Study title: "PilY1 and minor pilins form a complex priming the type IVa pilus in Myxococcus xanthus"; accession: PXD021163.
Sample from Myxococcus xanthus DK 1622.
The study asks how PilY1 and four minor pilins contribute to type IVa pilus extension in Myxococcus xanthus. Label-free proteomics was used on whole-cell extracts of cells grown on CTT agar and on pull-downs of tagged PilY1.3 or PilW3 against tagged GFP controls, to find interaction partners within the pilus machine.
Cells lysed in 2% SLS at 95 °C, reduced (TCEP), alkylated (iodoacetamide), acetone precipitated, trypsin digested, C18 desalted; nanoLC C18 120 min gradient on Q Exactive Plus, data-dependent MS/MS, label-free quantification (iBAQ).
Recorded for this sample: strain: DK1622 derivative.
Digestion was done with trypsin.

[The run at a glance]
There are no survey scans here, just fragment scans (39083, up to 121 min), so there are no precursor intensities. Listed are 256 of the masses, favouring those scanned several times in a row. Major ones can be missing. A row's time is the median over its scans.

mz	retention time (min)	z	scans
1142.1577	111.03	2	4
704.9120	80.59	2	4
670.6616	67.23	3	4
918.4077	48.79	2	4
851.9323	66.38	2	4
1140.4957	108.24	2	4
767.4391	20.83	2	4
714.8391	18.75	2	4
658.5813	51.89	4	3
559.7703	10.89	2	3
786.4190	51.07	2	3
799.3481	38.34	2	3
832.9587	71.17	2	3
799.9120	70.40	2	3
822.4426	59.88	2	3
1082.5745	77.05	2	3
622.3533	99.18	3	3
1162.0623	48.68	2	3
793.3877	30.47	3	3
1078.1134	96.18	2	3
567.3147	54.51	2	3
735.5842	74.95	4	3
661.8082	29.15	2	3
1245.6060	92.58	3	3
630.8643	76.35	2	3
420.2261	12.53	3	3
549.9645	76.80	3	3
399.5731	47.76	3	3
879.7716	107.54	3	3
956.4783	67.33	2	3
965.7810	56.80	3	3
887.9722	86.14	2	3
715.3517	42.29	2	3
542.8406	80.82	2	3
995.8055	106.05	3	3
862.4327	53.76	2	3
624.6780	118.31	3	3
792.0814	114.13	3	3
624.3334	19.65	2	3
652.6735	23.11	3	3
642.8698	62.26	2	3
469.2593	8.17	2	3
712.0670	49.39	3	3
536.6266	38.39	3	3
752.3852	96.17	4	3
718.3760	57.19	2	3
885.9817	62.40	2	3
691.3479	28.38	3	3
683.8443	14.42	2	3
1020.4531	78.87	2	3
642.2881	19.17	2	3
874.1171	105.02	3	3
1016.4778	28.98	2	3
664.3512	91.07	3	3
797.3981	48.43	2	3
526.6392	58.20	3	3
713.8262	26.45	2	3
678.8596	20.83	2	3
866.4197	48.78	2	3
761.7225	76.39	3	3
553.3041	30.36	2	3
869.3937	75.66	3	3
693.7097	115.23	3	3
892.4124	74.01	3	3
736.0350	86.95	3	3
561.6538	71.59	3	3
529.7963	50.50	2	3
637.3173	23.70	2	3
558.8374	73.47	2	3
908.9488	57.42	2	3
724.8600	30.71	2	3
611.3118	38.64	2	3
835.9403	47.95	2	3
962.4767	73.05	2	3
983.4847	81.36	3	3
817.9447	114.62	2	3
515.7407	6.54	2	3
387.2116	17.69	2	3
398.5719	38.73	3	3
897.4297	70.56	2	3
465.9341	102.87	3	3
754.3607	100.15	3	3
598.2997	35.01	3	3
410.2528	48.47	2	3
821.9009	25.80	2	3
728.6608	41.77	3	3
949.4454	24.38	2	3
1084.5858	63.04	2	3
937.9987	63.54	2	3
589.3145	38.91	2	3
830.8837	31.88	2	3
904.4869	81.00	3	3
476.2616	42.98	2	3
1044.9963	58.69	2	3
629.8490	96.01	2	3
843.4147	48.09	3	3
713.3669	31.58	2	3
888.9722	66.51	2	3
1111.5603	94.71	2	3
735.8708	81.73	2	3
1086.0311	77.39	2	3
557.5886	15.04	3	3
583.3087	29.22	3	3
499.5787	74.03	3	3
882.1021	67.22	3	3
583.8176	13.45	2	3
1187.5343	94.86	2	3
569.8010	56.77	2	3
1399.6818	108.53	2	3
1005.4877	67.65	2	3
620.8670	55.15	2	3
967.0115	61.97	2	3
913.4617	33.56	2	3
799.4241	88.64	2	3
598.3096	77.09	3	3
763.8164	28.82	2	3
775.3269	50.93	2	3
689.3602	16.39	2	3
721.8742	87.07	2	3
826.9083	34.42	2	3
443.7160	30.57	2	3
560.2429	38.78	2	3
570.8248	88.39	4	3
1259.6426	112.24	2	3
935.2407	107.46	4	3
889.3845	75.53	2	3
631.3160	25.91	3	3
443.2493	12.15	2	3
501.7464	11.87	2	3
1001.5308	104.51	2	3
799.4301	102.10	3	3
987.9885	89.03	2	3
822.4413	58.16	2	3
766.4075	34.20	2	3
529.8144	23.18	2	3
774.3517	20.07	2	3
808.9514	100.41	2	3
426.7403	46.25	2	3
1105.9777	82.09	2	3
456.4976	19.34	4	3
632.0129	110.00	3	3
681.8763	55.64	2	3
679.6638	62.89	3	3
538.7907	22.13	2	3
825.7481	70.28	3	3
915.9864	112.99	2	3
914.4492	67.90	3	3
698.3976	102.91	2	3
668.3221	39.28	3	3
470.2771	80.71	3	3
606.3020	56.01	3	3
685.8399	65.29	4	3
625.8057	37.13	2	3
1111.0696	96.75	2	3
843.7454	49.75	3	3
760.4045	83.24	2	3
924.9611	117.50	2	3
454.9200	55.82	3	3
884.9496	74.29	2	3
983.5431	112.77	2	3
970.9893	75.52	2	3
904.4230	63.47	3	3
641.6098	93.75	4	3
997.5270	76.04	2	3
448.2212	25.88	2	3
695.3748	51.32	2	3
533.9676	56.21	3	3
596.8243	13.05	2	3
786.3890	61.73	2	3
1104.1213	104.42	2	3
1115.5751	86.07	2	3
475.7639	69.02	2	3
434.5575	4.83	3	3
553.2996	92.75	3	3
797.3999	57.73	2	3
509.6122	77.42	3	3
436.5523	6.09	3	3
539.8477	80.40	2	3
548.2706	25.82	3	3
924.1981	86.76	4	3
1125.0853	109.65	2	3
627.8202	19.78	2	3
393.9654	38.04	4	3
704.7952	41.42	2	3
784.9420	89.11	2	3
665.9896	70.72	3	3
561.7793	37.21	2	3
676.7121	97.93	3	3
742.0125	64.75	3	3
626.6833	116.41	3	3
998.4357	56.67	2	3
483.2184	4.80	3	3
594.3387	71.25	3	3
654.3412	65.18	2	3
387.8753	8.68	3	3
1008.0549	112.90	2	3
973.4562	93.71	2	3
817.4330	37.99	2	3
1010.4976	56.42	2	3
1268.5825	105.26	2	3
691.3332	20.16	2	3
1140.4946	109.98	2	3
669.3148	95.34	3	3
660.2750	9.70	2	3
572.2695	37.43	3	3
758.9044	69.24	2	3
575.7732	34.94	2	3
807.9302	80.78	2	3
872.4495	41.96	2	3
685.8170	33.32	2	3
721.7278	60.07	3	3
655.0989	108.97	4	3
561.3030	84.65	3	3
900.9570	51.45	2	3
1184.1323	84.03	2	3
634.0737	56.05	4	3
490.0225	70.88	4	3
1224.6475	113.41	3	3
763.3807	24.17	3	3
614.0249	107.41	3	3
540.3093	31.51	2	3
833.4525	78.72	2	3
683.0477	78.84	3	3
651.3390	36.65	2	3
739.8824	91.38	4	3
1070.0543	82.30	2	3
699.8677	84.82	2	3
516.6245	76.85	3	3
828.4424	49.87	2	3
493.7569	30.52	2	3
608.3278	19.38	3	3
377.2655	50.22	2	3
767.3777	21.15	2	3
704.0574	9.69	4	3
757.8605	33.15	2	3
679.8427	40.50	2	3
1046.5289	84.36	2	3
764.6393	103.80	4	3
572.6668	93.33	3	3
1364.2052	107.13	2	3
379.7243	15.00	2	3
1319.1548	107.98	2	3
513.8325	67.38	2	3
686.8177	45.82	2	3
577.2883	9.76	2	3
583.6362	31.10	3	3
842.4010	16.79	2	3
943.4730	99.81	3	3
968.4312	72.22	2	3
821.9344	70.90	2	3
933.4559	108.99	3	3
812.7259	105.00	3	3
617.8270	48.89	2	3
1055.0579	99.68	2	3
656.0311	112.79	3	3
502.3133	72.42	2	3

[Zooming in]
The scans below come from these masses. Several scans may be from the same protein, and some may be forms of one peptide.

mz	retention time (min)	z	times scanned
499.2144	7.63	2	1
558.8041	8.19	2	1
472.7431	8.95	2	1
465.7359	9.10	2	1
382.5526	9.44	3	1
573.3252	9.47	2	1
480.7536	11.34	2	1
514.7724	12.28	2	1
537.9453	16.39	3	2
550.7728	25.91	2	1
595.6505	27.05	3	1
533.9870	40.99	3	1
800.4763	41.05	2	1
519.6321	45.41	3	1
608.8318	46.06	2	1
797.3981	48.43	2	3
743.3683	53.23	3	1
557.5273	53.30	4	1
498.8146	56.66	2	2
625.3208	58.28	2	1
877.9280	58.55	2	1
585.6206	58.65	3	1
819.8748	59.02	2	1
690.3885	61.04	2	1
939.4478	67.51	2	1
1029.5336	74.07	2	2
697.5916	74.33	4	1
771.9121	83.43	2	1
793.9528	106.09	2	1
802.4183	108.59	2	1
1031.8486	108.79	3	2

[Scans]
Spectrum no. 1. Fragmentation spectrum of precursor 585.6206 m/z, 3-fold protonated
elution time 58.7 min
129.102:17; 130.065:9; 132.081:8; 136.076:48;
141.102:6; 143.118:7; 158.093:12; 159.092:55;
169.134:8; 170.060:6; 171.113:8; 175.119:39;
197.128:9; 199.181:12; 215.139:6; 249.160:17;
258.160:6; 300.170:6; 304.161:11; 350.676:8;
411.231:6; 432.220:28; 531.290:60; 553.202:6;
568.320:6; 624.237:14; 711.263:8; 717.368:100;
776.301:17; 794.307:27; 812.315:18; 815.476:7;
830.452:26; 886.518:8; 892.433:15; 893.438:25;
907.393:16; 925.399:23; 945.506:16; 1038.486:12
Possible identities:
- N[+0.9840]GQHDASTLIWVQER (confidence 98%)
Fragment annotation:
y1 +R: 175.119
y2 +E: 304.161
y3 +Q: 432.220
y4 +V: 531.290
y5 +W: 717.368
y6 +I: 830.452
b5: 553.202
b6 +A: 624.237
b7 +S: 711.263
b8 +T: 812.315
b9 +L: 925.399
b10 +I: 1038.486
y1-NH3: 158.093
y5-NH3^2: 350.676
b8-H2O: 794.307
b9-H2O: 907.393
TL-H2O internal: 197.128
TL internal: 215.139
IW internal: 300.170
immonium W: 159.092

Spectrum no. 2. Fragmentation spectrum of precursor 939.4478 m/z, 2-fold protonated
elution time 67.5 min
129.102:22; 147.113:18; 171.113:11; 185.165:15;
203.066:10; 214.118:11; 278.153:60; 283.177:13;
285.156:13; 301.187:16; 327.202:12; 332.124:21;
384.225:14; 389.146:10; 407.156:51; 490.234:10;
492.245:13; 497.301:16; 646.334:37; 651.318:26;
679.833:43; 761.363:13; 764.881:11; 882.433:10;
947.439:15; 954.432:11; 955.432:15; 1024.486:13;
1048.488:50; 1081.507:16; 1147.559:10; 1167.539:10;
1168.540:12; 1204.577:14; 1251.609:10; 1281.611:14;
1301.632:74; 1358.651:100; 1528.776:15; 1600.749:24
Possible identities:
- DSFGLGPGVTWDRPDMK (confidence 99%)
Fragment annotation:
y1 +K: 147.113
y2 +M: 278.153
y4 +PD: 490.234
y5 +R: 646.334
y6 +D: 761.363
y7 +W: 947.439
y8 +T: 1048.488
y9 +V: 1147.559
y10 +G: 1204.577
y11 +P: 1301.632
y11^2: 651.318
y12 +G: 1358.651
y12^2: 679.833
y14^2 +GL: 764.881
b2 +DS: 203.066
b4 +FG: 407.156
b15: 1600.749
y1-H2O: 129.102
b3-H2O: 332.124
b4-H2O: 389.146
GL internal: 171.113

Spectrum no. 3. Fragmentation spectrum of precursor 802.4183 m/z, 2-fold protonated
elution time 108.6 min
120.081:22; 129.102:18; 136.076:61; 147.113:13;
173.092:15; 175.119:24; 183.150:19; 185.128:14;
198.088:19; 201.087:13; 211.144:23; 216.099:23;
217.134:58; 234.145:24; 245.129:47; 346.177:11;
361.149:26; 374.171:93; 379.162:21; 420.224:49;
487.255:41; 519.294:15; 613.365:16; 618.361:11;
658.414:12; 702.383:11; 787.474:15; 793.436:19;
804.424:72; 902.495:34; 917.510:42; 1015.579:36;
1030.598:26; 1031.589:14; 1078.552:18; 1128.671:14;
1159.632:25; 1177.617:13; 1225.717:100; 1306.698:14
Possible identities:
- EAPFELLGEVVWSK (confidence 90%)
Fragment annotation:
y1 +K: 147.113
y2 +S: 234.145
y3 +W: 420.224
y4 +V: 519.294
y5 +V: 618.361
y7 +GE: 804.424
y8 +L: 917.510
y9 +L: 1030.598
y10 +E: 1159.632
y11 +F: 1306.698
y12^2 +P: 702.383
b2 +EA: 201.087
y1-H2O: 129.102
a2: 173.092
PFE internal: 374.171
PFEL internal: 487.255
immonium F: 120.081
Likely co-fragmented peptide: QSYPLLDEVATVLR [z=2] - y1 175.119, b2 216.099, b3 379.162, y8 902.495, y9 1015.579, y11 1225.717

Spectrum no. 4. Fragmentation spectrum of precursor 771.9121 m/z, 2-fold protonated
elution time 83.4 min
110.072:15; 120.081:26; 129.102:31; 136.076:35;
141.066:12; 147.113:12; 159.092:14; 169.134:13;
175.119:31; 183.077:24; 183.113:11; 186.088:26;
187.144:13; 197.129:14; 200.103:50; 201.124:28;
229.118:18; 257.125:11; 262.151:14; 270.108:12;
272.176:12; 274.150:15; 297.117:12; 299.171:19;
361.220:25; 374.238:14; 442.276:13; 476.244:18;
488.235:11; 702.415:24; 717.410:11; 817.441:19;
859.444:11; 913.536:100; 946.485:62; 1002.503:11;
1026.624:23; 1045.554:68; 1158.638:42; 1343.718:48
Possible identities:
- AQGQLVEDLLDVSR (confidence 99%)
Fragment annotation:
y1 +R: 175.119
y2 +S: 262.151
y3 +V: 361.220
y4 +D: 476.244
y6 +LL: 702.415
y7 +D: 817.441
y8 +E: 946.485
y9 +V: 1045.554
y10 +L: 1158.638
y12 +GQ: 1343.718
b2 +AQ: 200.103
b3 +G: 257.125
b2-NH3: 183.077
QG internal: 186.088
VE-CO internal: 201.124
VE internal: 229.118
GQL internal: 299.171

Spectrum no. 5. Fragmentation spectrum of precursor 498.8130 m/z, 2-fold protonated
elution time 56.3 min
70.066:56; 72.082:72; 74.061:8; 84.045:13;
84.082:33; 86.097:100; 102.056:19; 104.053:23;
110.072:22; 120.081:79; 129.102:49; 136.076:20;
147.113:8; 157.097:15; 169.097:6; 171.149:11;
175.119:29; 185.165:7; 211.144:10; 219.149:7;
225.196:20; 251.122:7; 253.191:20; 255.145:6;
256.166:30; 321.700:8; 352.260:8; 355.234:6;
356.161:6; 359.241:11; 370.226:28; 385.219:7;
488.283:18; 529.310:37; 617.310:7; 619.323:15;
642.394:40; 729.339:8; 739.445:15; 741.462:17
Possible identities:
- GVVVLGISPR (confidence 99%)
Fragment annotation:
y1 +R: 175.119
y5: 529.310
y6 +L: 642.394
y6^2: 321.700
y7 +V: 741.462
b2 +GV: 157.097
b3 +V: 256.166
b4 +V: 355.234
y2-NH3: 255.145
a2: 129.102
immonium P: 70.066
immonium V: 72.082
immonium L/I: 86.097

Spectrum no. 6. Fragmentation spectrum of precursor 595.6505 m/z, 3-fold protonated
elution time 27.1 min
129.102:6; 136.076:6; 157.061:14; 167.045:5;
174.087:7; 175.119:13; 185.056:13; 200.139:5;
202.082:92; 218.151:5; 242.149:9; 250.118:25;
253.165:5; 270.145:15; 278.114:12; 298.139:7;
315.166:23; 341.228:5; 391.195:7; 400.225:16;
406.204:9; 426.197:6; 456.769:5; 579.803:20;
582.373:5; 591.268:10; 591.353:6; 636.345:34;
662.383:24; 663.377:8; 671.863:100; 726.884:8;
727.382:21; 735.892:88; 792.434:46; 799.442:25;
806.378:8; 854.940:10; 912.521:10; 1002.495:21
Possible identities:
- SNLQALRPVSQGQSGSR (confidence 99%)
Fragment annotation:
y1 +R: 175.119
y4 +SGS: 406.204
y8: 806.378
y10 +PV: 1002.495
y11^2 +R: 579.803
y12^2 +L: 636.345
y13^2 +A: 671.863
y14^2 +Q: 735.892
y15^2 +L: 792.434
b2 +SN: 202.082
b3 +L: 315.166
y14-H2O^2: 726.884
y14-NH3^2: 727.382
b2-NH3: 185.056
b3-NH3: 298.139
b4-NH3: 426.197
a2: 174.087
LQ internal: 242.149
ALR internal: 341.228
Likely co-fragmented peptide: NYLHATTLTR [z=2] - b2 278.114, b3 391.195, y6 662.383, y7 799.442, y8 912.521

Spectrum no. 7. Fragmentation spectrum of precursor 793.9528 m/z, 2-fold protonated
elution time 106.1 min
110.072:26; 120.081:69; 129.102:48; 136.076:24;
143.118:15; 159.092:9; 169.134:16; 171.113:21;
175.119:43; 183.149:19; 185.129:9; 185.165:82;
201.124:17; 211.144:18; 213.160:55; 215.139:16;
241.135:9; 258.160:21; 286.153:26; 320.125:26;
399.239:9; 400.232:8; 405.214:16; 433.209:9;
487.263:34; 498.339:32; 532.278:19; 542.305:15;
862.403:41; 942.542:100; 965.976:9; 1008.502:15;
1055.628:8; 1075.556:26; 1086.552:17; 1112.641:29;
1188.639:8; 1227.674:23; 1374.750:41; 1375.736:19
Possible identities:
- IVFDGIFPAEPLLR (confidence 99%)
Fragment annotation:
y1 +R: 175.119
y4 +PLL: 498.339
y8: 942.542
y9 +I: 1055.628
y10 +G: 1112.641
y11 +D: 1227.674
y12 +F: 1374.750
b2 +IV: 213.160
b5 +FDG: 532.278
a2: 185.165
GI-CO internal: 143.118
GI internal: 171.113
PL-CO internal: 183.149
PL internal: 211.144
FDG internal: 320.125
FDGI internal: 433.209
immonium F: 120.081

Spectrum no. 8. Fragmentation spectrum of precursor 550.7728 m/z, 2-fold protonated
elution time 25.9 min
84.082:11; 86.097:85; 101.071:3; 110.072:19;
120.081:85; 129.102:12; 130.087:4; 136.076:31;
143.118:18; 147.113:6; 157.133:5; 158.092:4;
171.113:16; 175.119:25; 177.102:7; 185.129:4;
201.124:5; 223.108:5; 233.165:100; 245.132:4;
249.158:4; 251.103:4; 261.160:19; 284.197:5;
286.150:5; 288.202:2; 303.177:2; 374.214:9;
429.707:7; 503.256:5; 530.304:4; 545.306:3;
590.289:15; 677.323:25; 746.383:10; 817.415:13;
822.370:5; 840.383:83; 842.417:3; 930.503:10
Possible identities:
- FIYSSEAQR (confidence 99%)
Fragment annotation:
y1 +R: 175.119
y2 +Q: 303.177
y3 +A: 374.214
y4 +E: 503.256
y5 +S: 590.289
y6 +S: 677.323
y7 +Y: 840.383
b2 +FI: 261.160
y1-NH3: 158.092
y2-NH3: 286.150
y7-H2O: 822.370
a2: 233.165
YS-CO internal: 223.108
YS internal: 251.103
immonium L/I: 86.097
immonium Q: 101.071
immonium F: 120.081
immonium Y: 136.076

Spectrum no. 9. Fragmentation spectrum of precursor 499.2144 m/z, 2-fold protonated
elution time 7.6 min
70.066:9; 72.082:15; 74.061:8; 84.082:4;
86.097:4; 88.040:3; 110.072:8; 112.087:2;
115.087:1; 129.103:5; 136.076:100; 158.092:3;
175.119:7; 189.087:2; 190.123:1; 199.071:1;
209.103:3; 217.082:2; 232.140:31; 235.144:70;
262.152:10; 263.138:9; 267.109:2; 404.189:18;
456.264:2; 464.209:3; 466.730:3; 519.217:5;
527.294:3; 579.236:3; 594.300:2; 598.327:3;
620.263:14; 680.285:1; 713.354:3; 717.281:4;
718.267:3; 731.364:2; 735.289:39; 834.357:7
Possible identities:
- YVDTN[+0.9840]GDGR (confidence 99%)
Fragment annotation:
y1 +R: 175.119
y2 +G: 232.140
y4 +GD: 404.189
y5 +N[+0.9840]: 519.217
y6 +T: 620.263
y7 +D: 735.289
y8 +V: 834.357
b2 +YV: 263.138
y1-NH3: 158.092
y7-H2O: 717.281
y7-NH3: 718.267
a2: 235.144
DT-CO internal: 189.087
DT-H2O internal: 199.071
DT internal: 217.082
immonium V: 72.082
immonium T: 74.061
immonium D: 88.040
immonium R-NH3: 112.087
immonium Y: 136.076

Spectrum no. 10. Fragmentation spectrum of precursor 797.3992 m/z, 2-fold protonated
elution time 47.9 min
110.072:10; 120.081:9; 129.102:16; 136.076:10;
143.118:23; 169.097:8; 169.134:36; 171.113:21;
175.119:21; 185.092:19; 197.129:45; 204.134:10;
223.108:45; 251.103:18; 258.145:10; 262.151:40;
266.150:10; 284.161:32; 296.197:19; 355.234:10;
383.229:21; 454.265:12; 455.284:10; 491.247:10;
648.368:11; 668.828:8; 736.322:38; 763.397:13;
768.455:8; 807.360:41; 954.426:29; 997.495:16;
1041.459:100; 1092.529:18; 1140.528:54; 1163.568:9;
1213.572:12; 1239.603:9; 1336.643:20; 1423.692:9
Possible identities:
- AVSPVVSFAGTNSN[+0.9840]SR (confidence 90%)
- AVSPVVSFAGTN[+0.9840]SNSR (confidence 5%)
Fragment annotation for the first candidate:
y1 +R: 175.119
y2 +S: 262.151
y7: 736.322
y8 +A: 807.360
y9 +F: 954.426
y10 +S: 1041.459
y11 +V: 1140.528
y12 +V: 1239.603
y13 +P: 1336.643
y13^2: 668.828
y14 +S: 1423.692
b2 +AV: 171.113
b3 +S: 258.145
b5 +PV: 454.265
a2: 143.118
PV-CO internal: 169.134
SP internal: 185.092
PV internal: 197.129
VSP-H2O internal: 266.150
VSP internal: 284.161
PVV internal: 296.197
VSPV internal: 383.229
immonium F: 120.081

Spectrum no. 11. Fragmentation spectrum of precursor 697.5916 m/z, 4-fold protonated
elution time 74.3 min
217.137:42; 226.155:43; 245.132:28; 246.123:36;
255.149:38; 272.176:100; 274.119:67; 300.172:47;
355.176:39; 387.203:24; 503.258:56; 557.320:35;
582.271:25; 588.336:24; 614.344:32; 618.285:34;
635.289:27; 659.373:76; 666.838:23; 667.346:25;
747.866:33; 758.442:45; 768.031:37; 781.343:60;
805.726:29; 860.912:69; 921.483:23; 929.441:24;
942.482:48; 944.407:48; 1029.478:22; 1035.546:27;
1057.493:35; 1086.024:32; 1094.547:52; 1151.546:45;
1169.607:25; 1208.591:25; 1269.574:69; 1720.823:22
Possible identities:
- VSWLMLEAHPEPKPDLYYDAQER (confidence 99%)
Fragment annotation:
y4: 503.258
y5 +D: 618.285
y6 +Y: 781.343
y7 +Y: 944.407
y8 +L: 1057.493
y10 +PD: 1269.574
y10^2: 635.289
y12^2 +PK: 747.866
y14 +PE: 1720.823
y14^2: 860.912
y15^2 +H: 929.441
y17^2 +EA: 1029.478
y18^2 +L: 1086.024
y19^2 +M: 1151.546
y19^3: 768.031
y20^3 +L: 805.726
b3-H2O: 355.176
LM-CO internal: 217.137
PK internal: 226.155
LM internal: 245.132
SW-CO internal: 246.123
WL-CO internal: 272.176
SW internal: 274.119
WL internal: 300.172
SWL internal: 387.203

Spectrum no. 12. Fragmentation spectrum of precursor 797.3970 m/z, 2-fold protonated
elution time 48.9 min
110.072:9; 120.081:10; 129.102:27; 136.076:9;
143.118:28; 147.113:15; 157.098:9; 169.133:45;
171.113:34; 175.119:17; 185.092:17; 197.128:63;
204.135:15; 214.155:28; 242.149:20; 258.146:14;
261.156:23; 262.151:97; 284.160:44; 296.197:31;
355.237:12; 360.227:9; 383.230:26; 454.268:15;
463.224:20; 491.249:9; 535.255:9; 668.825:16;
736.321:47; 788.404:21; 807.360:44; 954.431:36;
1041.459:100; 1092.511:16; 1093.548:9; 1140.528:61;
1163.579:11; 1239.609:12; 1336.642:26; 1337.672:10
Same precursor as scan 10. A modification may sit on another residue here, which would move the fragments between the two sites. Shared peaks include scan 10's y7, y8, y9, y10, y11, y12, y13 and y13^2.
Possible identities:
- AVSPVVSFAGTN[+0.9840]SNSR (confidence 65%)
- AVSPVVSFAGTNSN[+0.9840]SR (confidence 30%)
Fragment annotation for the first candidate:
y1 +R: 175.119
y2 +S: 262.151
y4 +SN: 463.224
y7 +GTN[+0.9840]: 736.321
y8 +A: 807.360
y9 +F: 954.431
y10 +S: 1041.459
y11 +V: 1140.528
y12 +V: 1239.609
y13 +P: 1336.642
y13^2: 668.825
b2 +AV: 171.113
b3 +S: 258.146
b5 +PV: 454.268
a2: 143.118
SP-CO internal: 157.098
PV-CO internal: 169.133
SP internal: 185.092
PV internal: 197.128
VSP internal: 284.160
PVV internal: 296.197
VSPV internal: 383.230
immonium F: 120.081

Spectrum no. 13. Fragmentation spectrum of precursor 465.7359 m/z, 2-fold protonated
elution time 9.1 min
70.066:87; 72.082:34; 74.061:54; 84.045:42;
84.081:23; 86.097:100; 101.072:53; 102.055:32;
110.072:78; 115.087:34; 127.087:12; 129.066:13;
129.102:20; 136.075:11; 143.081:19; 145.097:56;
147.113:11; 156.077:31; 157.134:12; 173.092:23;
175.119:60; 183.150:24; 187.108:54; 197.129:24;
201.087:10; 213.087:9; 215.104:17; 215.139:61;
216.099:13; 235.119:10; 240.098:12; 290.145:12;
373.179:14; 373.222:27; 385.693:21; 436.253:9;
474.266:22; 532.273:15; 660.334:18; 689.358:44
Possible identities:
- AAQQELDR (confidence 99%)
Fragment annotation:
y1 +R: 175.119
y2 +D: 290.145
y4 +EL: 532.273
y5 +Q: 660.334
b2 +AA: 143.081
y6-H2O^2: 385.693
a2: 115.087
immonium E-H2O: 84.045
immonium L/I: 86.097
immonium Q: 101.072
immonium E: 102.055

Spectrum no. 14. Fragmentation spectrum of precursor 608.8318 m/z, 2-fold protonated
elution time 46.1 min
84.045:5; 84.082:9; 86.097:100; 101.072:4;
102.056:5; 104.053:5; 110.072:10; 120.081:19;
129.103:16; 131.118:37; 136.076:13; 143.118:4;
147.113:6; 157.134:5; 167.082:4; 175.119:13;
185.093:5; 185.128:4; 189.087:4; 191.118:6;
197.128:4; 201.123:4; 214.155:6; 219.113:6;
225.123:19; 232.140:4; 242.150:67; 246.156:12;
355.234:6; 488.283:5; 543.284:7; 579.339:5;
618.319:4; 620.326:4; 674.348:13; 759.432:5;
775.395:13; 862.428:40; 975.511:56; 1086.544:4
Possible identities:
- LQLSTGELEAR (confidence 99%)
Fragment annotation:
y1 +R: 175.119
y2 +A: 246.156
y4 +LE: 488.283
y6 +GE: 674.348
y7 +T: 775.395
y8 +S: 862.428
y9 +L: 975.511
b2 +LQ: 242.150
b3 +L: 355.234
y10-NH3: 1086.544
y10-H2O^2: 543.284
b2-NH3: 225.123
a2: 214.155
ST internal: 189.087
LS internal: 201.123
immonium E-H2O: 84.045
immonium L/I: 86.097
immonium Q: 101.072
immonium E: 102.056

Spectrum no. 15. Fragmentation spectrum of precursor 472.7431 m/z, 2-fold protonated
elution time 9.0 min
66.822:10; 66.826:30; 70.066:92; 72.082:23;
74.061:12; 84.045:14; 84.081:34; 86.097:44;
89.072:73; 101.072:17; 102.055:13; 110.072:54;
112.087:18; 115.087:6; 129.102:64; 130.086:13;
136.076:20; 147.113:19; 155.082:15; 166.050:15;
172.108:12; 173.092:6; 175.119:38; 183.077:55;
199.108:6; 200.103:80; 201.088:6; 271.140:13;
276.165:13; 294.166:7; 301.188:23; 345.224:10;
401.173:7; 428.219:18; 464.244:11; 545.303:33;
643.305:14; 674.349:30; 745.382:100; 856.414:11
Possible identities:
- AQAEAEVAR (confidence 99%)
Fragment annotation:
y1 +R: 175.119
y3 +VA: 345.224
y5 +AE: 545.303
y6 +E: 674.349
y7 +A: 745.382
b2 +AQ: 200.103
b3 +A: 271.140
y8-NH3: 856.414
y8-H2O^2: 428.219
b2-NH3: 183.077
a2: 172.108
immonium V: 72.082
immonium E-H2O: 84.045
immonium Q: 101.072
immonium E: 102.055
immonium R-NH3: 112.087

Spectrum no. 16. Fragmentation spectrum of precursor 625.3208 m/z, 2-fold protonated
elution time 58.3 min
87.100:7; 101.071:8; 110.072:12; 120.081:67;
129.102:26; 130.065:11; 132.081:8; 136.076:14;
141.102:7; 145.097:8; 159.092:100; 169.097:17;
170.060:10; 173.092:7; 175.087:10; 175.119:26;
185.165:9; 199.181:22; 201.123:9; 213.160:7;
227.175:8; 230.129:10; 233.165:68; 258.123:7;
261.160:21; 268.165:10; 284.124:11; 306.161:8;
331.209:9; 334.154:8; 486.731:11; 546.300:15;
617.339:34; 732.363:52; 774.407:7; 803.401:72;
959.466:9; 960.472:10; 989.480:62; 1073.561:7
Possible identities:
- LFWADASQGVR (confidence 99%)
Fragment annotation:
y1 +R: 175.119
y3 +GV: 331.209
y5 +SQ: 546.300
y6 +A: 617.339
y7 +D: 732.363
y8 +A: 803.401
y9 +W: 989.480
b2 +LF: 261.160
y9-NH3^2: 486.731
a2: 233.165
WA-CO internal: 230.129
WA internal: 258.123
FW-CO internal: 306.161
FW internal: 334.154
immonium Q: 101.071
immonium F: 120.081
immonium W: 159.092

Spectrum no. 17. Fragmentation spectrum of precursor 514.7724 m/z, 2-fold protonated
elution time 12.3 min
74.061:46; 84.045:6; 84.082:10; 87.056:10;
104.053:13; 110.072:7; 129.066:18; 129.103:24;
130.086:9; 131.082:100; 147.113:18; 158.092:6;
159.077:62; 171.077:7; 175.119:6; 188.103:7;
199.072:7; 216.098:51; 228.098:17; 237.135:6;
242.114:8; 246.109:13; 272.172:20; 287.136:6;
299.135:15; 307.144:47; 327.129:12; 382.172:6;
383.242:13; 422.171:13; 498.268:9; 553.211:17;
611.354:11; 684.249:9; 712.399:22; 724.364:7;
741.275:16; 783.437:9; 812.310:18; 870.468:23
Possible identities:
- SASATLDHVK (confidence 99%)
Fragment annotation:
y1 +K: 147.113
y3 +HV: 383.242
y4 +D: 498.268
y5 +L: 611.354
y6 +T: 712.399
y7 +A: 783.437
y8 +S: 870.468
b2 +SA: 159.077
b3 +S: 246.109
y1-H2O: 129.103
y1-NH3: 130.086
b3-H2O: 228.098
b4-H2O: 299.135
a2: 131.082
HV internal: 237.135
immonium T: 74.061
immonium K-NH3: 84.082
immonium H: 110.072
Likely co-fragmented peptide: TNAGMMDC[+57.0215]K [z=2] - b2 216.098, b3 287.136, y2 307.144, y3 422.171, y4 553.211, y5 684.249, y6 741.275, y7 812.310

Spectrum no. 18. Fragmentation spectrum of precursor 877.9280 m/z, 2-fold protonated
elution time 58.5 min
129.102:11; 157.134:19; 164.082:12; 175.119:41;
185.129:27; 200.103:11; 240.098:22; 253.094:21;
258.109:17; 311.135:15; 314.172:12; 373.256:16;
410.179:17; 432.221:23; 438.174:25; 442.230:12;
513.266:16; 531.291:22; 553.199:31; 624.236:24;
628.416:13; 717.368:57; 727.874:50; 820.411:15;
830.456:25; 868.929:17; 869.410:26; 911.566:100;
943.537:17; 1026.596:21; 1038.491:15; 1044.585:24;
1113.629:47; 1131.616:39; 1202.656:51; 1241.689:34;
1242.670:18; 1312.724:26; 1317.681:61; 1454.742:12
The same neutral mass as scan 1, in a different charge state and at about the same time. Shared peaks include scan 1's b5, b6, b10, y1, y3, y4, y5 and y6.
Possible identities:
- N[+0.9840]GQHDASTLIWVQER (confidence 99%)
Fragment annotation:
y1 +R: 175.119
y3 +QE: 432.221
y4 +V: 531.291
y5 +W: 717.368
y6 +I: 830.456
y7 +L: 943.537
y8 +T: 1044.585
y9 +S: 1131.616
y10 +A: 1202.656
y11 +D: 1317.681
y12 +H: 1454.742
y12^2: 727.874
y14^2 +GQ: 820.411
b4: 438.174
b5 +D: 553.199
b6 +A: 624.236
b10: 1038.491
a4: 410.179
p-H2O^2: 868.929
p-NH3^2: 869.410
QE-H2O internal: 240.098
HD internal: 253.094
QE internal: 258.109

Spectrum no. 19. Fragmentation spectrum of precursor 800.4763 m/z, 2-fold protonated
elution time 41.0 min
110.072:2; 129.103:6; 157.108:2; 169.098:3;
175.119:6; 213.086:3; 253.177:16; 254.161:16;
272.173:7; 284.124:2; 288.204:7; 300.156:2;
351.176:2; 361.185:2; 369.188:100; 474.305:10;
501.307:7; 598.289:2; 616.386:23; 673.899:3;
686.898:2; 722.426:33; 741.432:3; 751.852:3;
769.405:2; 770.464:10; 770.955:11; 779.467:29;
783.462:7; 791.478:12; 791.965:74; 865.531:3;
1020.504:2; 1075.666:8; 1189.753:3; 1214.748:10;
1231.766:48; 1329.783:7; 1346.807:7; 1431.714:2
Possible identities:
- RPDPIRPGIVLNPR (confidence 99%)
Fragment annotation:
y1 +R: 175.119
y2 +P: 272.173
y8: 865.531
y11 +PIR: 1231.766
y11^2: 616.386
y12 +D: 1346.807
y12^2: 673.899
y13^2 +P: 722.426
b2 +RP: 254.161
b3 +D: 369.188
b11: 1214.748
y1-H2O: 157.108
b3-H2O: 351.176
p-H2O^2: 791.478
p-NH3^2: 791.965
PD internal: 213.086

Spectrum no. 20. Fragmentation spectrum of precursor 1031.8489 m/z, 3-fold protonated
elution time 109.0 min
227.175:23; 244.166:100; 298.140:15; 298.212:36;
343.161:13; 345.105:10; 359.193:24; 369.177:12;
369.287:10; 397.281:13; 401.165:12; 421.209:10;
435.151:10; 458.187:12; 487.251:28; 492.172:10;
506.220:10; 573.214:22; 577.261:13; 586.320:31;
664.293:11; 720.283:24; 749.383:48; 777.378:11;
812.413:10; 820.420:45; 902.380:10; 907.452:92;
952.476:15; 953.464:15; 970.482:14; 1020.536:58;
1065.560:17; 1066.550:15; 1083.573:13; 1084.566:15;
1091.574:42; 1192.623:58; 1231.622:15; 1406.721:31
Possible identities: no reliable match

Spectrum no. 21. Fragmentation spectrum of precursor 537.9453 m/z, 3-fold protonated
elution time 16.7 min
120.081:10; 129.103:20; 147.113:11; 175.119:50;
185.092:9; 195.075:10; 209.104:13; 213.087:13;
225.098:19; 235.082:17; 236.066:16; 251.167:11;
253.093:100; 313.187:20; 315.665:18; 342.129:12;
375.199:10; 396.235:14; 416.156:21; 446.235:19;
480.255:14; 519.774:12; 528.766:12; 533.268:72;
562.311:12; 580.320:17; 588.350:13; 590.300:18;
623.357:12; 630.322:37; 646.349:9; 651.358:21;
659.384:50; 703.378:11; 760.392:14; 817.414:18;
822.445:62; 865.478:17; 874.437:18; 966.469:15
Possible identities:
- ARPAPSASGGGGLSAAER (confidence 99%)
Fragment annotation:
y1 +R: 175.119
y3 +AE: 375.199
y4 +A: 446.235
y5 +S: 533.268
y6 +L: 646.349
y7 +G: 703.378
y8 +G: 760.392
y9 +G: 817.414
y10 +G: 874.437
b4: 396.235
b6 +PS: 580.320
b7 +A: 651.358
b12: 966.469
b6-H2O: 562.311

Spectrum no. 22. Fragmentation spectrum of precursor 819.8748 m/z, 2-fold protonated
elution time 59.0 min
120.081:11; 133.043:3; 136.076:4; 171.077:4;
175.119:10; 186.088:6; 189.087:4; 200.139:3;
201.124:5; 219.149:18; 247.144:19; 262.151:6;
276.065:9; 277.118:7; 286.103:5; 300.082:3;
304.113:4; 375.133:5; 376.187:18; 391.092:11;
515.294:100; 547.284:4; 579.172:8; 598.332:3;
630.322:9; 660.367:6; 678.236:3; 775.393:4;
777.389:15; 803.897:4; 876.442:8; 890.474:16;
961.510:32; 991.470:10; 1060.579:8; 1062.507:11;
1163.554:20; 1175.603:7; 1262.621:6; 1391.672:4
Possible identities:
- STDC[+57.0215]DVALFDPGVSR (confidence 99%)
Fragment annotation:
y1 +R: 175.119
y2 +S: 262.151
y5 +PGV: 515.294
y6 +D: 630.322
y7 +F: 777.389
y8 +L: 890.474
y9 +A: 961.510
y10 +V: 1060.579
y11 +D: 1175.603
b2 +ST: 189.087
b3 +D: 304.113
b5 +C[+57.0215]D: 579.172
b6 +V: 678.236
b2-H2O: 171.077
b3-H2O: 286.103
DC[+57.0215] internal: 276.065
C[+57.0215]DV internal: 375.133
LFD internal: 376.187
DC[+57.0215]D internal: 391.092
immonium F: 120.081
immonium C(cam): 133.043

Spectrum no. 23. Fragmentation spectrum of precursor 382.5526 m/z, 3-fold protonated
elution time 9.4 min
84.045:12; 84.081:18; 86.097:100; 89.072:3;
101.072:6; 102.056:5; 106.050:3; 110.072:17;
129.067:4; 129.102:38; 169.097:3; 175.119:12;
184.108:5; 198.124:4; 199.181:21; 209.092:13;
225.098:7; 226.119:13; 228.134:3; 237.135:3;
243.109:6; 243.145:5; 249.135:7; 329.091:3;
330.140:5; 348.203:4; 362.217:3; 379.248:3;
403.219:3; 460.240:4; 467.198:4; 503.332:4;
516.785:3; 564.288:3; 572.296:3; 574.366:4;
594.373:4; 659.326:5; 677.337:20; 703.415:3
Possible identities:
- LLNKPLHSHS (confidence 99%)
Fragment annotation:
y1 +S: 106.050
y2 +H: 243.109
y3 +S: 330.140
y4 +H: 467.198
y6 +PL: 677.337
y7^2 +K: 403.219
y8^2 +N: 460.240
y9^2 +L: 516.785
y2-H2O: 225.098
y6-H2O: 659.326
a2: 199.181
LN internal: 228.134
NK internal: 243.145
PLH internal: 348.203
PLHSH internal: 572.296
immonium K-NH3: 84.081
immonium L/I: 86.097
immonium H: 110.072

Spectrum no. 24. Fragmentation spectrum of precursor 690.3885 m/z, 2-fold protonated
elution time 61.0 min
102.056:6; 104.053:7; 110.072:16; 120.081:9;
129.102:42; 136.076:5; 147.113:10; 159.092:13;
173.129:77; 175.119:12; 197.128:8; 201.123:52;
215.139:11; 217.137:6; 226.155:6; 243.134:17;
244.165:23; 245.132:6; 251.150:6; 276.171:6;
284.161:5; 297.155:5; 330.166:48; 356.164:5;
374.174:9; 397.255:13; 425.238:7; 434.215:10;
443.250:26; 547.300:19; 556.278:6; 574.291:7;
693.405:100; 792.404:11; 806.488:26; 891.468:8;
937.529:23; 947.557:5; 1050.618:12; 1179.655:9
Possible identities:
- SIELMIPAQHLK (confidence 99%)
Fragment annotation:
y1 +K: 147.113
y3 +HL: 397.255
y6 +PAQ: 693.405
y7 +I: 806.488
y8 +M: 937.529
y9 +L: 1050.618
y10 +E: 1179.655
b2 +SI: 201.123
b3 +E: 330.166
b4 +L: 443.250
b5 +M: 574.291
y1-H2O: 129.102
b4-H2O: 425.238
b5-H2O: 556.278
a2: 173.129
IE-CO internal: 215.139
LM-CO internal: 217.137
IE internal: 243.134
LM internal: 245.132
HL internal: 251.150
PAQ internal: 297.155
ELM-H2O internal: 356.164
ELM internal: 374.174
PAQH internal: 434.215
PAQHL internal: 547.300
immonium E: 102.056
immonium M: 104.053
immonium H: 110.072

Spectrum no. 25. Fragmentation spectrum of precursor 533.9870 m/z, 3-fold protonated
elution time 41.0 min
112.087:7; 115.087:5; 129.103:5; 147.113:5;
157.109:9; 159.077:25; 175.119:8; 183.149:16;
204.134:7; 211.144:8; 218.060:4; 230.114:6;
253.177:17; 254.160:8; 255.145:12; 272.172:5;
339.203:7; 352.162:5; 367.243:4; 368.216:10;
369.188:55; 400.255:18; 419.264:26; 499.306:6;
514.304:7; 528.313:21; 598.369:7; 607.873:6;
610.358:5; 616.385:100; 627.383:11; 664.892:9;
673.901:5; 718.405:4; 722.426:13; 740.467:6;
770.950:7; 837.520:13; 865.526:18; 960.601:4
Same neutral mass as scan 19, in a different charge state and at about the same time. The peaks in common include scan 19's b2, b3, y1, y2, y8, y11^2, y12^2 and y13^2.
Possible identities:
- RPDPIRPGIVLNPR (confidence 99%)
Fragment annotation:
y1 +R: 175.119
y2 +P: 272.172
y5 +VLN: 598.369
y8 +PGI: 865.526
y11^2 +PIR: 616.385
y12^2 +D: 673.901
y13^2 +P: 722.426
b2 +RP: 254.160
b3 +D: 369.188
b6^2 +PIR: 368.216
b11^2: 607.873
b12^2 +N: 664.892
y1-H2O: 157.109
y2-NH3: 255.145
b3-NH3: 352.162
b6-NH3: 718.405
p-NH3^3: 528.313
PI-CO internal: 183.149
PI internal: 211.144
PIR internal: 367.243
immonium R-NH3: 112.087

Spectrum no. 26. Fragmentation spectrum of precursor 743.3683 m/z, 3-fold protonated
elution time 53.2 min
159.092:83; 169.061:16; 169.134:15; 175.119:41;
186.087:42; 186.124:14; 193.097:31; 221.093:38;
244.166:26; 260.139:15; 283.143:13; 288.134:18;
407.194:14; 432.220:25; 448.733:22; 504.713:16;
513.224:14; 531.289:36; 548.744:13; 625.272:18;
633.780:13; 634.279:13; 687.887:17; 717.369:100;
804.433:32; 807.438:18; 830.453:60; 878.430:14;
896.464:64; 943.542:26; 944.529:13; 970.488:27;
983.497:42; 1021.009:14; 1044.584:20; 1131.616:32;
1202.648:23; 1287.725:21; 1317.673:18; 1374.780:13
Possible identities:
- WTGKN[+0.9840]GQHDASTLIWVQER as its M+1 isotope (confidence 85%)
Fragment annotation:
y1 +R: 175.119
y3 +QE: 432.220
y4 +V: 531.289
y5 +W: 717.369
y6 +I: 830.453
y7 +L: 943.542
y8 +T: 1044.584
y9 +S: 1131.616
y10 +A: 1202.648
y11 +D: 1317.673
y17^2: 970.488
y18^2 +T: 1021.009
b2 +WT: 288.134
b9^2: 513.224
b10^2 +A: 548.744
b9-NH3^2: 504.713
b12-H2O^2: 633.780
a2: 260.139
GQ internal: 186.087
GK internal: 186.124
immonium W: 159.092
b12-H2O^2 iso1: 634.279

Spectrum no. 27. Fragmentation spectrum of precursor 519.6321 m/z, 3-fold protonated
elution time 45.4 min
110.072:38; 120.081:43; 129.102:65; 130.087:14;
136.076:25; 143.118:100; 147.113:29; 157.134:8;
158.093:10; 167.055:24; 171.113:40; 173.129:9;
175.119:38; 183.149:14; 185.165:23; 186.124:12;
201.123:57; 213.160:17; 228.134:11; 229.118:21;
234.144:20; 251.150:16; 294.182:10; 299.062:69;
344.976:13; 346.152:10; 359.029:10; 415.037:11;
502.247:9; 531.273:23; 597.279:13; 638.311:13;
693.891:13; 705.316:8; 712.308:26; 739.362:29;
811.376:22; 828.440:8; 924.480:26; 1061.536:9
Possible identities:
- AVVILHYQAQSISK (confidence 90%)
Fragment annotation:
y1 +K: 147.113
y2 +S: 234.144
y8: 924.480
y9 +H: 1061.536
y9^2: 531.273
y12^2 +VIL: 693.891
b2 +AV: 171.113
y1-H2O: 129.102
y1-NH3: 130.087
a2: 143.118
immonium H: 110.072
immonium Y: 136.076

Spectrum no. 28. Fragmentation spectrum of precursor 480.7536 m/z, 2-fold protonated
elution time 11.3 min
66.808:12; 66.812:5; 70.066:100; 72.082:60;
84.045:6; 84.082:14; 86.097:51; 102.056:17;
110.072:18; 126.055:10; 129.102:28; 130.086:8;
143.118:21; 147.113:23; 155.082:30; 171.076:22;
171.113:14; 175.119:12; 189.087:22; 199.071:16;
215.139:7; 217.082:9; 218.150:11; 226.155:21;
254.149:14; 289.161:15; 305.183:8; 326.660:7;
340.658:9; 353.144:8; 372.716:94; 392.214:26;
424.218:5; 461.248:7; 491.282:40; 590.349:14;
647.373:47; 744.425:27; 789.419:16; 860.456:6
Possible identities:
- ESPGVVSSAK (confidence 99%)
Fragment annotation:
y1 +K: 147.113
y2 +A: 218.150
y3 +S: 305.183
y4 +S: 392.214
y5 +V: 491.282
y6 +V: 590.349
y7 +G: 647.373
y8 +P: 744.425
y8^2: 372.716
b2 +ES: 217.082
y1-H2O: 129.102
y1-NH3: 130.086
b2-H2O: 199.071
b4-H2O: 353.144
a1: 102.056
a2: 189.087
PG internal: 155.082
PGV internal: 254.149
immonium P: 70.066
immonium V: 72.082
immonium E-H2O: 84.045
immonium K-NH3: 84.082

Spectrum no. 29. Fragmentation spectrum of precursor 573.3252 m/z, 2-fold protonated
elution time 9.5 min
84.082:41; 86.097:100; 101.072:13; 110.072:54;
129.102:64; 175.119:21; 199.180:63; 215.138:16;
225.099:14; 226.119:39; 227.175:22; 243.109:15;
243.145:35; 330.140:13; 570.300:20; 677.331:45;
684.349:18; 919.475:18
The same neutral mass as scan 23, at another charge and at about the same time. The peaks in common include that scan's y2, y3 and y6.
Possible identities:
- LLNKPLHSHS (confidence 90%)
Fragment annotation:
y2 +HS: 243.109
y3 +S: 330.140
y6 +PLH: 677.331
y8 +NK: 919.475
b2 +LL: 227.175
y2-H2O: 225.099
a2: 199.180
NK internal: 243.145
immonium K-NH3: 84.082
immonium L/I: 86.097
immonium H: 110.072

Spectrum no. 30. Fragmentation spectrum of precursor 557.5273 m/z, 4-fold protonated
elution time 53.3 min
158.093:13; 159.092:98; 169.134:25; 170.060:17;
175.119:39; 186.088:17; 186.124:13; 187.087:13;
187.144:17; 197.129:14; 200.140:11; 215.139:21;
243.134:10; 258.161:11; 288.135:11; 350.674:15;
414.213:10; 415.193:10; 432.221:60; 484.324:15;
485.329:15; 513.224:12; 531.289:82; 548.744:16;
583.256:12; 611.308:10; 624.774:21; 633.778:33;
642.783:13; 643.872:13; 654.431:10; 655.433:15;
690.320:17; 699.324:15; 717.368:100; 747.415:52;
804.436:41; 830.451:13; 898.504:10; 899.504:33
Against scan 18, this peptide measures about 472.24 Da heavier. Shared peaks include scan 18's y1, y3, y4, y5 and y6.
Possible identities:
- WTGKN[+0.9840]GQHDASTLIWVQER (confidence 90%)
Fragment annotation:
y1 +R: 175.119
y3 +QE: 432.221
y4 +V: 531.289
y5 +W: 717.368
y6 +I: 830.451
b2 +WT: 288.135
b9^2: 513.224
b10^2 +A: 548.744
b12^2 +ST: 642.783
b13^2 +L: 699.324
y1-NH3: 158.093
y3-H2O: 414.213
y3-NH3: 415.193
y5-NH3^2: 350.674
b11-H2O^2: 583.256
b12-H2O^2: 633.778
b13-H2O^2: 690.320
GQ internal: 186.088
GK internal: 186.124
TL-CO internal: 187.144
TL-H2O internal: 197.129
TL internal: 215.139
immonium W: 159.092

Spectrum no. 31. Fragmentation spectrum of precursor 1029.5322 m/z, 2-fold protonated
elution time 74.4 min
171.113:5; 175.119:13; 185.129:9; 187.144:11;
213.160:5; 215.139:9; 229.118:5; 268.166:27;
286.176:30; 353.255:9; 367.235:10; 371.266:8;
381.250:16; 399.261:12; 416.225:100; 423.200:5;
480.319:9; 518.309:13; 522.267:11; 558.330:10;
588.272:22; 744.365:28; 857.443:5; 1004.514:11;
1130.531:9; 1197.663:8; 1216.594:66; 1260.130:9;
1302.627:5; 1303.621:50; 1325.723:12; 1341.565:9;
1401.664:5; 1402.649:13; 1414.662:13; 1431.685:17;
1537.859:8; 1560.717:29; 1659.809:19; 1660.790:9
Possible identities:
- LATIVEQSPDFIGVGDPSGR (confidence 99%)
Fragment annotation:
y1 +R: 175.119
y4 +PSG: 416.225
y6 +GD: 588.272
y8 +GV: 744.365
y9 +I: 857.443
y10 +F: 1004.514
y12 +PD: 1216.594
y13 +S: 1303.621
y14 +Q: 1431.685
y15 +E: 1560.717
y16 +V: 1659.809
b2 +LA: 185.129
b3 +T: 286.176
b4 +I: 399.261
y14-NH3: 1414.662
b3-H2O: 268.166
b4-H2O: 381.250
b5-H2O: 480.319
a4: 371.266
IG internal: 171.113
TI-CO internal: 187.144
IV internal: 213.160
TI internal: 215.139
VE internal: 229.118

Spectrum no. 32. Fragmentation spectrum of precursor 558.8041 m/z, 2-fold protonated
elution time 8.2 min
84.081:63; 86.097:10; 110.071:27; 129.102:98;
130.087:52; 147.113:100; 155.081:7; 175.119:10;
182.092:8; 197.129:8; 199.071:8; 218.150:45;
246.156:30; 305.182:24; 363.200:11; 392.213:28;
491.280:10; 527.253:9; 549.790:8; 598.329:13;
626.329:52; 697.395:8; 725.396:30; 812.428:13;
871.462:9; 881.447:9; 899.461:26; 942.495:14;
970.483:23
Against scan 28, the neutral mass is about 156.10 Da heavier. Shared peaks include scan 28's y1, y2, y3, y4 and y5.
Possible identities:
- RESPGVVSSAK (confidence 99%)
Fragment annotation:
y1 +K: 147.113
y2 +A: 218.150
y3 +S: 305.182
y4 +S: 392.213
y5 +V: 491.280
b5: 527.253
b6 +V: 626.329
b7 +V: 725.396
b7^2: 363.200
b8 +S: 812.428
b9 +S: 899.461
b10 +A: 970.483
y1-H2O: 129.102
y1-NH3: 130.087
y10-H2O: 942.495
b9-H2O: 881.447
a6: 598.329
a7: 697.395
a9: 871.462
p-H2O^2: 549.790
PG internal: 155.081
immonium K-NH3: 84.081

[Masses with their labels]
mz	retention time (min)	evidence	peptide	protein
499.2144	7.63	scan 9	YVDTN[+0.9840]GDGR	Lipoprotein (Q1D8U6)
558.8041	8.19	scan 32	RESPGVVSSAK	FHA domain protein (Q1DCK5)
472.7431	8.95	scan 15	AQAEAEVAR	histidine kinase (Q1D8M1)
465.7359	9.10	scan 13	AAQQELDR	FHA domain protein (Q1DCK5)
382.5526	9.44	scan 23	LLNKPLHSHS	PilZ domain-containing protein (Q1D9C6)
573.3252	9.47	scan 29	LLNKPLHSHS	PilZ domain-containing protein (Q1D9C6)
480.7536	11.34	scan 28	ESPGVVSSAK	FHA domain protein (Q1DCK5)
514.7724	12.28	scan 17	SASATLDHVK	FHA domain protein (Q1DCK5)
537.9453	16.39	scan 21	ARPAPSASGGGGLSAAER	FHA domain protein (Q1DCK5)
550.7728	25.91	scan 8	FIYSSEAQR	PilZ domain-containing protein (Q1D9C6)
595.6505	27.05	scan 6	SNLQALRPVSQGQSGSR	FHA domain protein (Q1DCK5)
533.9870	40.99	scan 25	RPDPIRPGIVLNPR	Lipoprotein (Q1D8U6)
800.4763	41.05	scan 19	RPDPIRPGIVLNPR	Lipoprotein (Q1D8U6)
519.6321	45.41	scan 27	AVVILHYQAQSISK	FHA domain protein (Q1DCK5)
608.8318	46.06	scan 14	LQLSTGELEAR	Transcriptional regulator, LysR family (Q1D138)
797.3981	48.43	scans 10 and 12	AVSPVVSFAGTNSN[+0.9840]SR (site uncertain)	Lipoprotein (Q1D8U6)
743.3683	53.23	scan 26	WTGKN[+0.9840]GQHDASTLIWVQER as its M+1 isotope	Lipoprotein (Q1D8U6)
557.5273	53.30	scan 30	WTGKN[+0.9840]GQHDASTLIWVQER	Lipoprotein (Q1D8U6)
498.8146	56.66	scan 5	GVVVLGISPR	histidine kinase (Q1D8M1)
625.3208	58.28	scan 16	LFWADASQGVR	FHA domain protein (Q1DCK5)
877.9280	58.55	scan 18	N[+0.9840]GQHDASTLIWVQER	Lipoprotein (Q1D8U6)
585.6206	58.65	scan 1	N[+0.9840]GQHDASTLIWVQER	Lipoprotein (Q1D8U6)
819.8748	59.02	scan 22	STDC[+57.0215]DVALFDPGVSR	FHA domain protein (Q1DCK5)
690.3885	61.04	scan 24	SIELMIPAQHLK	FHA domain protein (Q1DCK5)
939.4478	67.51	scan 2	DSFGLGPGVTWDRPDMK	FHA domain protein (Q1DCK5)
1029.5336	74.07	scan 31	LATIVEQSPDFIGVGDPSGR	histidine kinase (Q1D8M1)
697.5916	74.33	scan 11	VSWLMLEAHPEPKPDLYYDAQER	FHA domain protein (Q1DCK5)
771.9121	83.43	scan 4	AQGQLVEDLLDVSR	histidine kinase (Q1D8M1)
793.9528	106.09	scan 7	IVFDGIFPAEPLLR	Transcriptional regulator, LysR family (Q1D138)
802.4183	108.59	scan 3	EAPFELLGEVVWSK	PilZ domain-containing protein (Q1D9C6)
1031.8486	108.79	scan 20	no label	-

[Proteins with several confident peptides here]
- Scans 1, 9, 10, 12, 18, 19, 25, 26 and 30: 5 peptides of Lipoprotein (MXAN_2710, Q1D8U6). These scans cover residues 137-152, 296-309 and 362-389 of its 531 residues.
- Scans 2, 6, 11, 13, 16, 17, 21, 22, 24, 27, 28 and 32: 12 peptides of FHA domain protein (MXAN_1361, Q1DCK5). These scans cover residues 29-43, 156-172, 198-215, 220-241, 286-302, 314-327, 353-364, 439-461, 464-471 and 491-500 of its 523 residues.
- Scans 3, 8, 23 and 29: 3 peptides of PilZ domain-containing protein (MXAN_2528, Q1D9C6). These scans cover residues 67-80, 92-100 and 123-132 of its 132 residues.
- Scans 4, 5, 15 and 31: 4 peptides of histidine kinase (MXAN_2785, Q1D8M1). These scans cover residues 355-364, 407-415, 554-573 and 745-758 of its 1077 residues.
- Scans 7 and 14: 2 peptides of Transcriptional regulator, LysR family (MXAN_5492, Q1D138). These scans cover residues 100-113 and 207-217 of its 298 residues.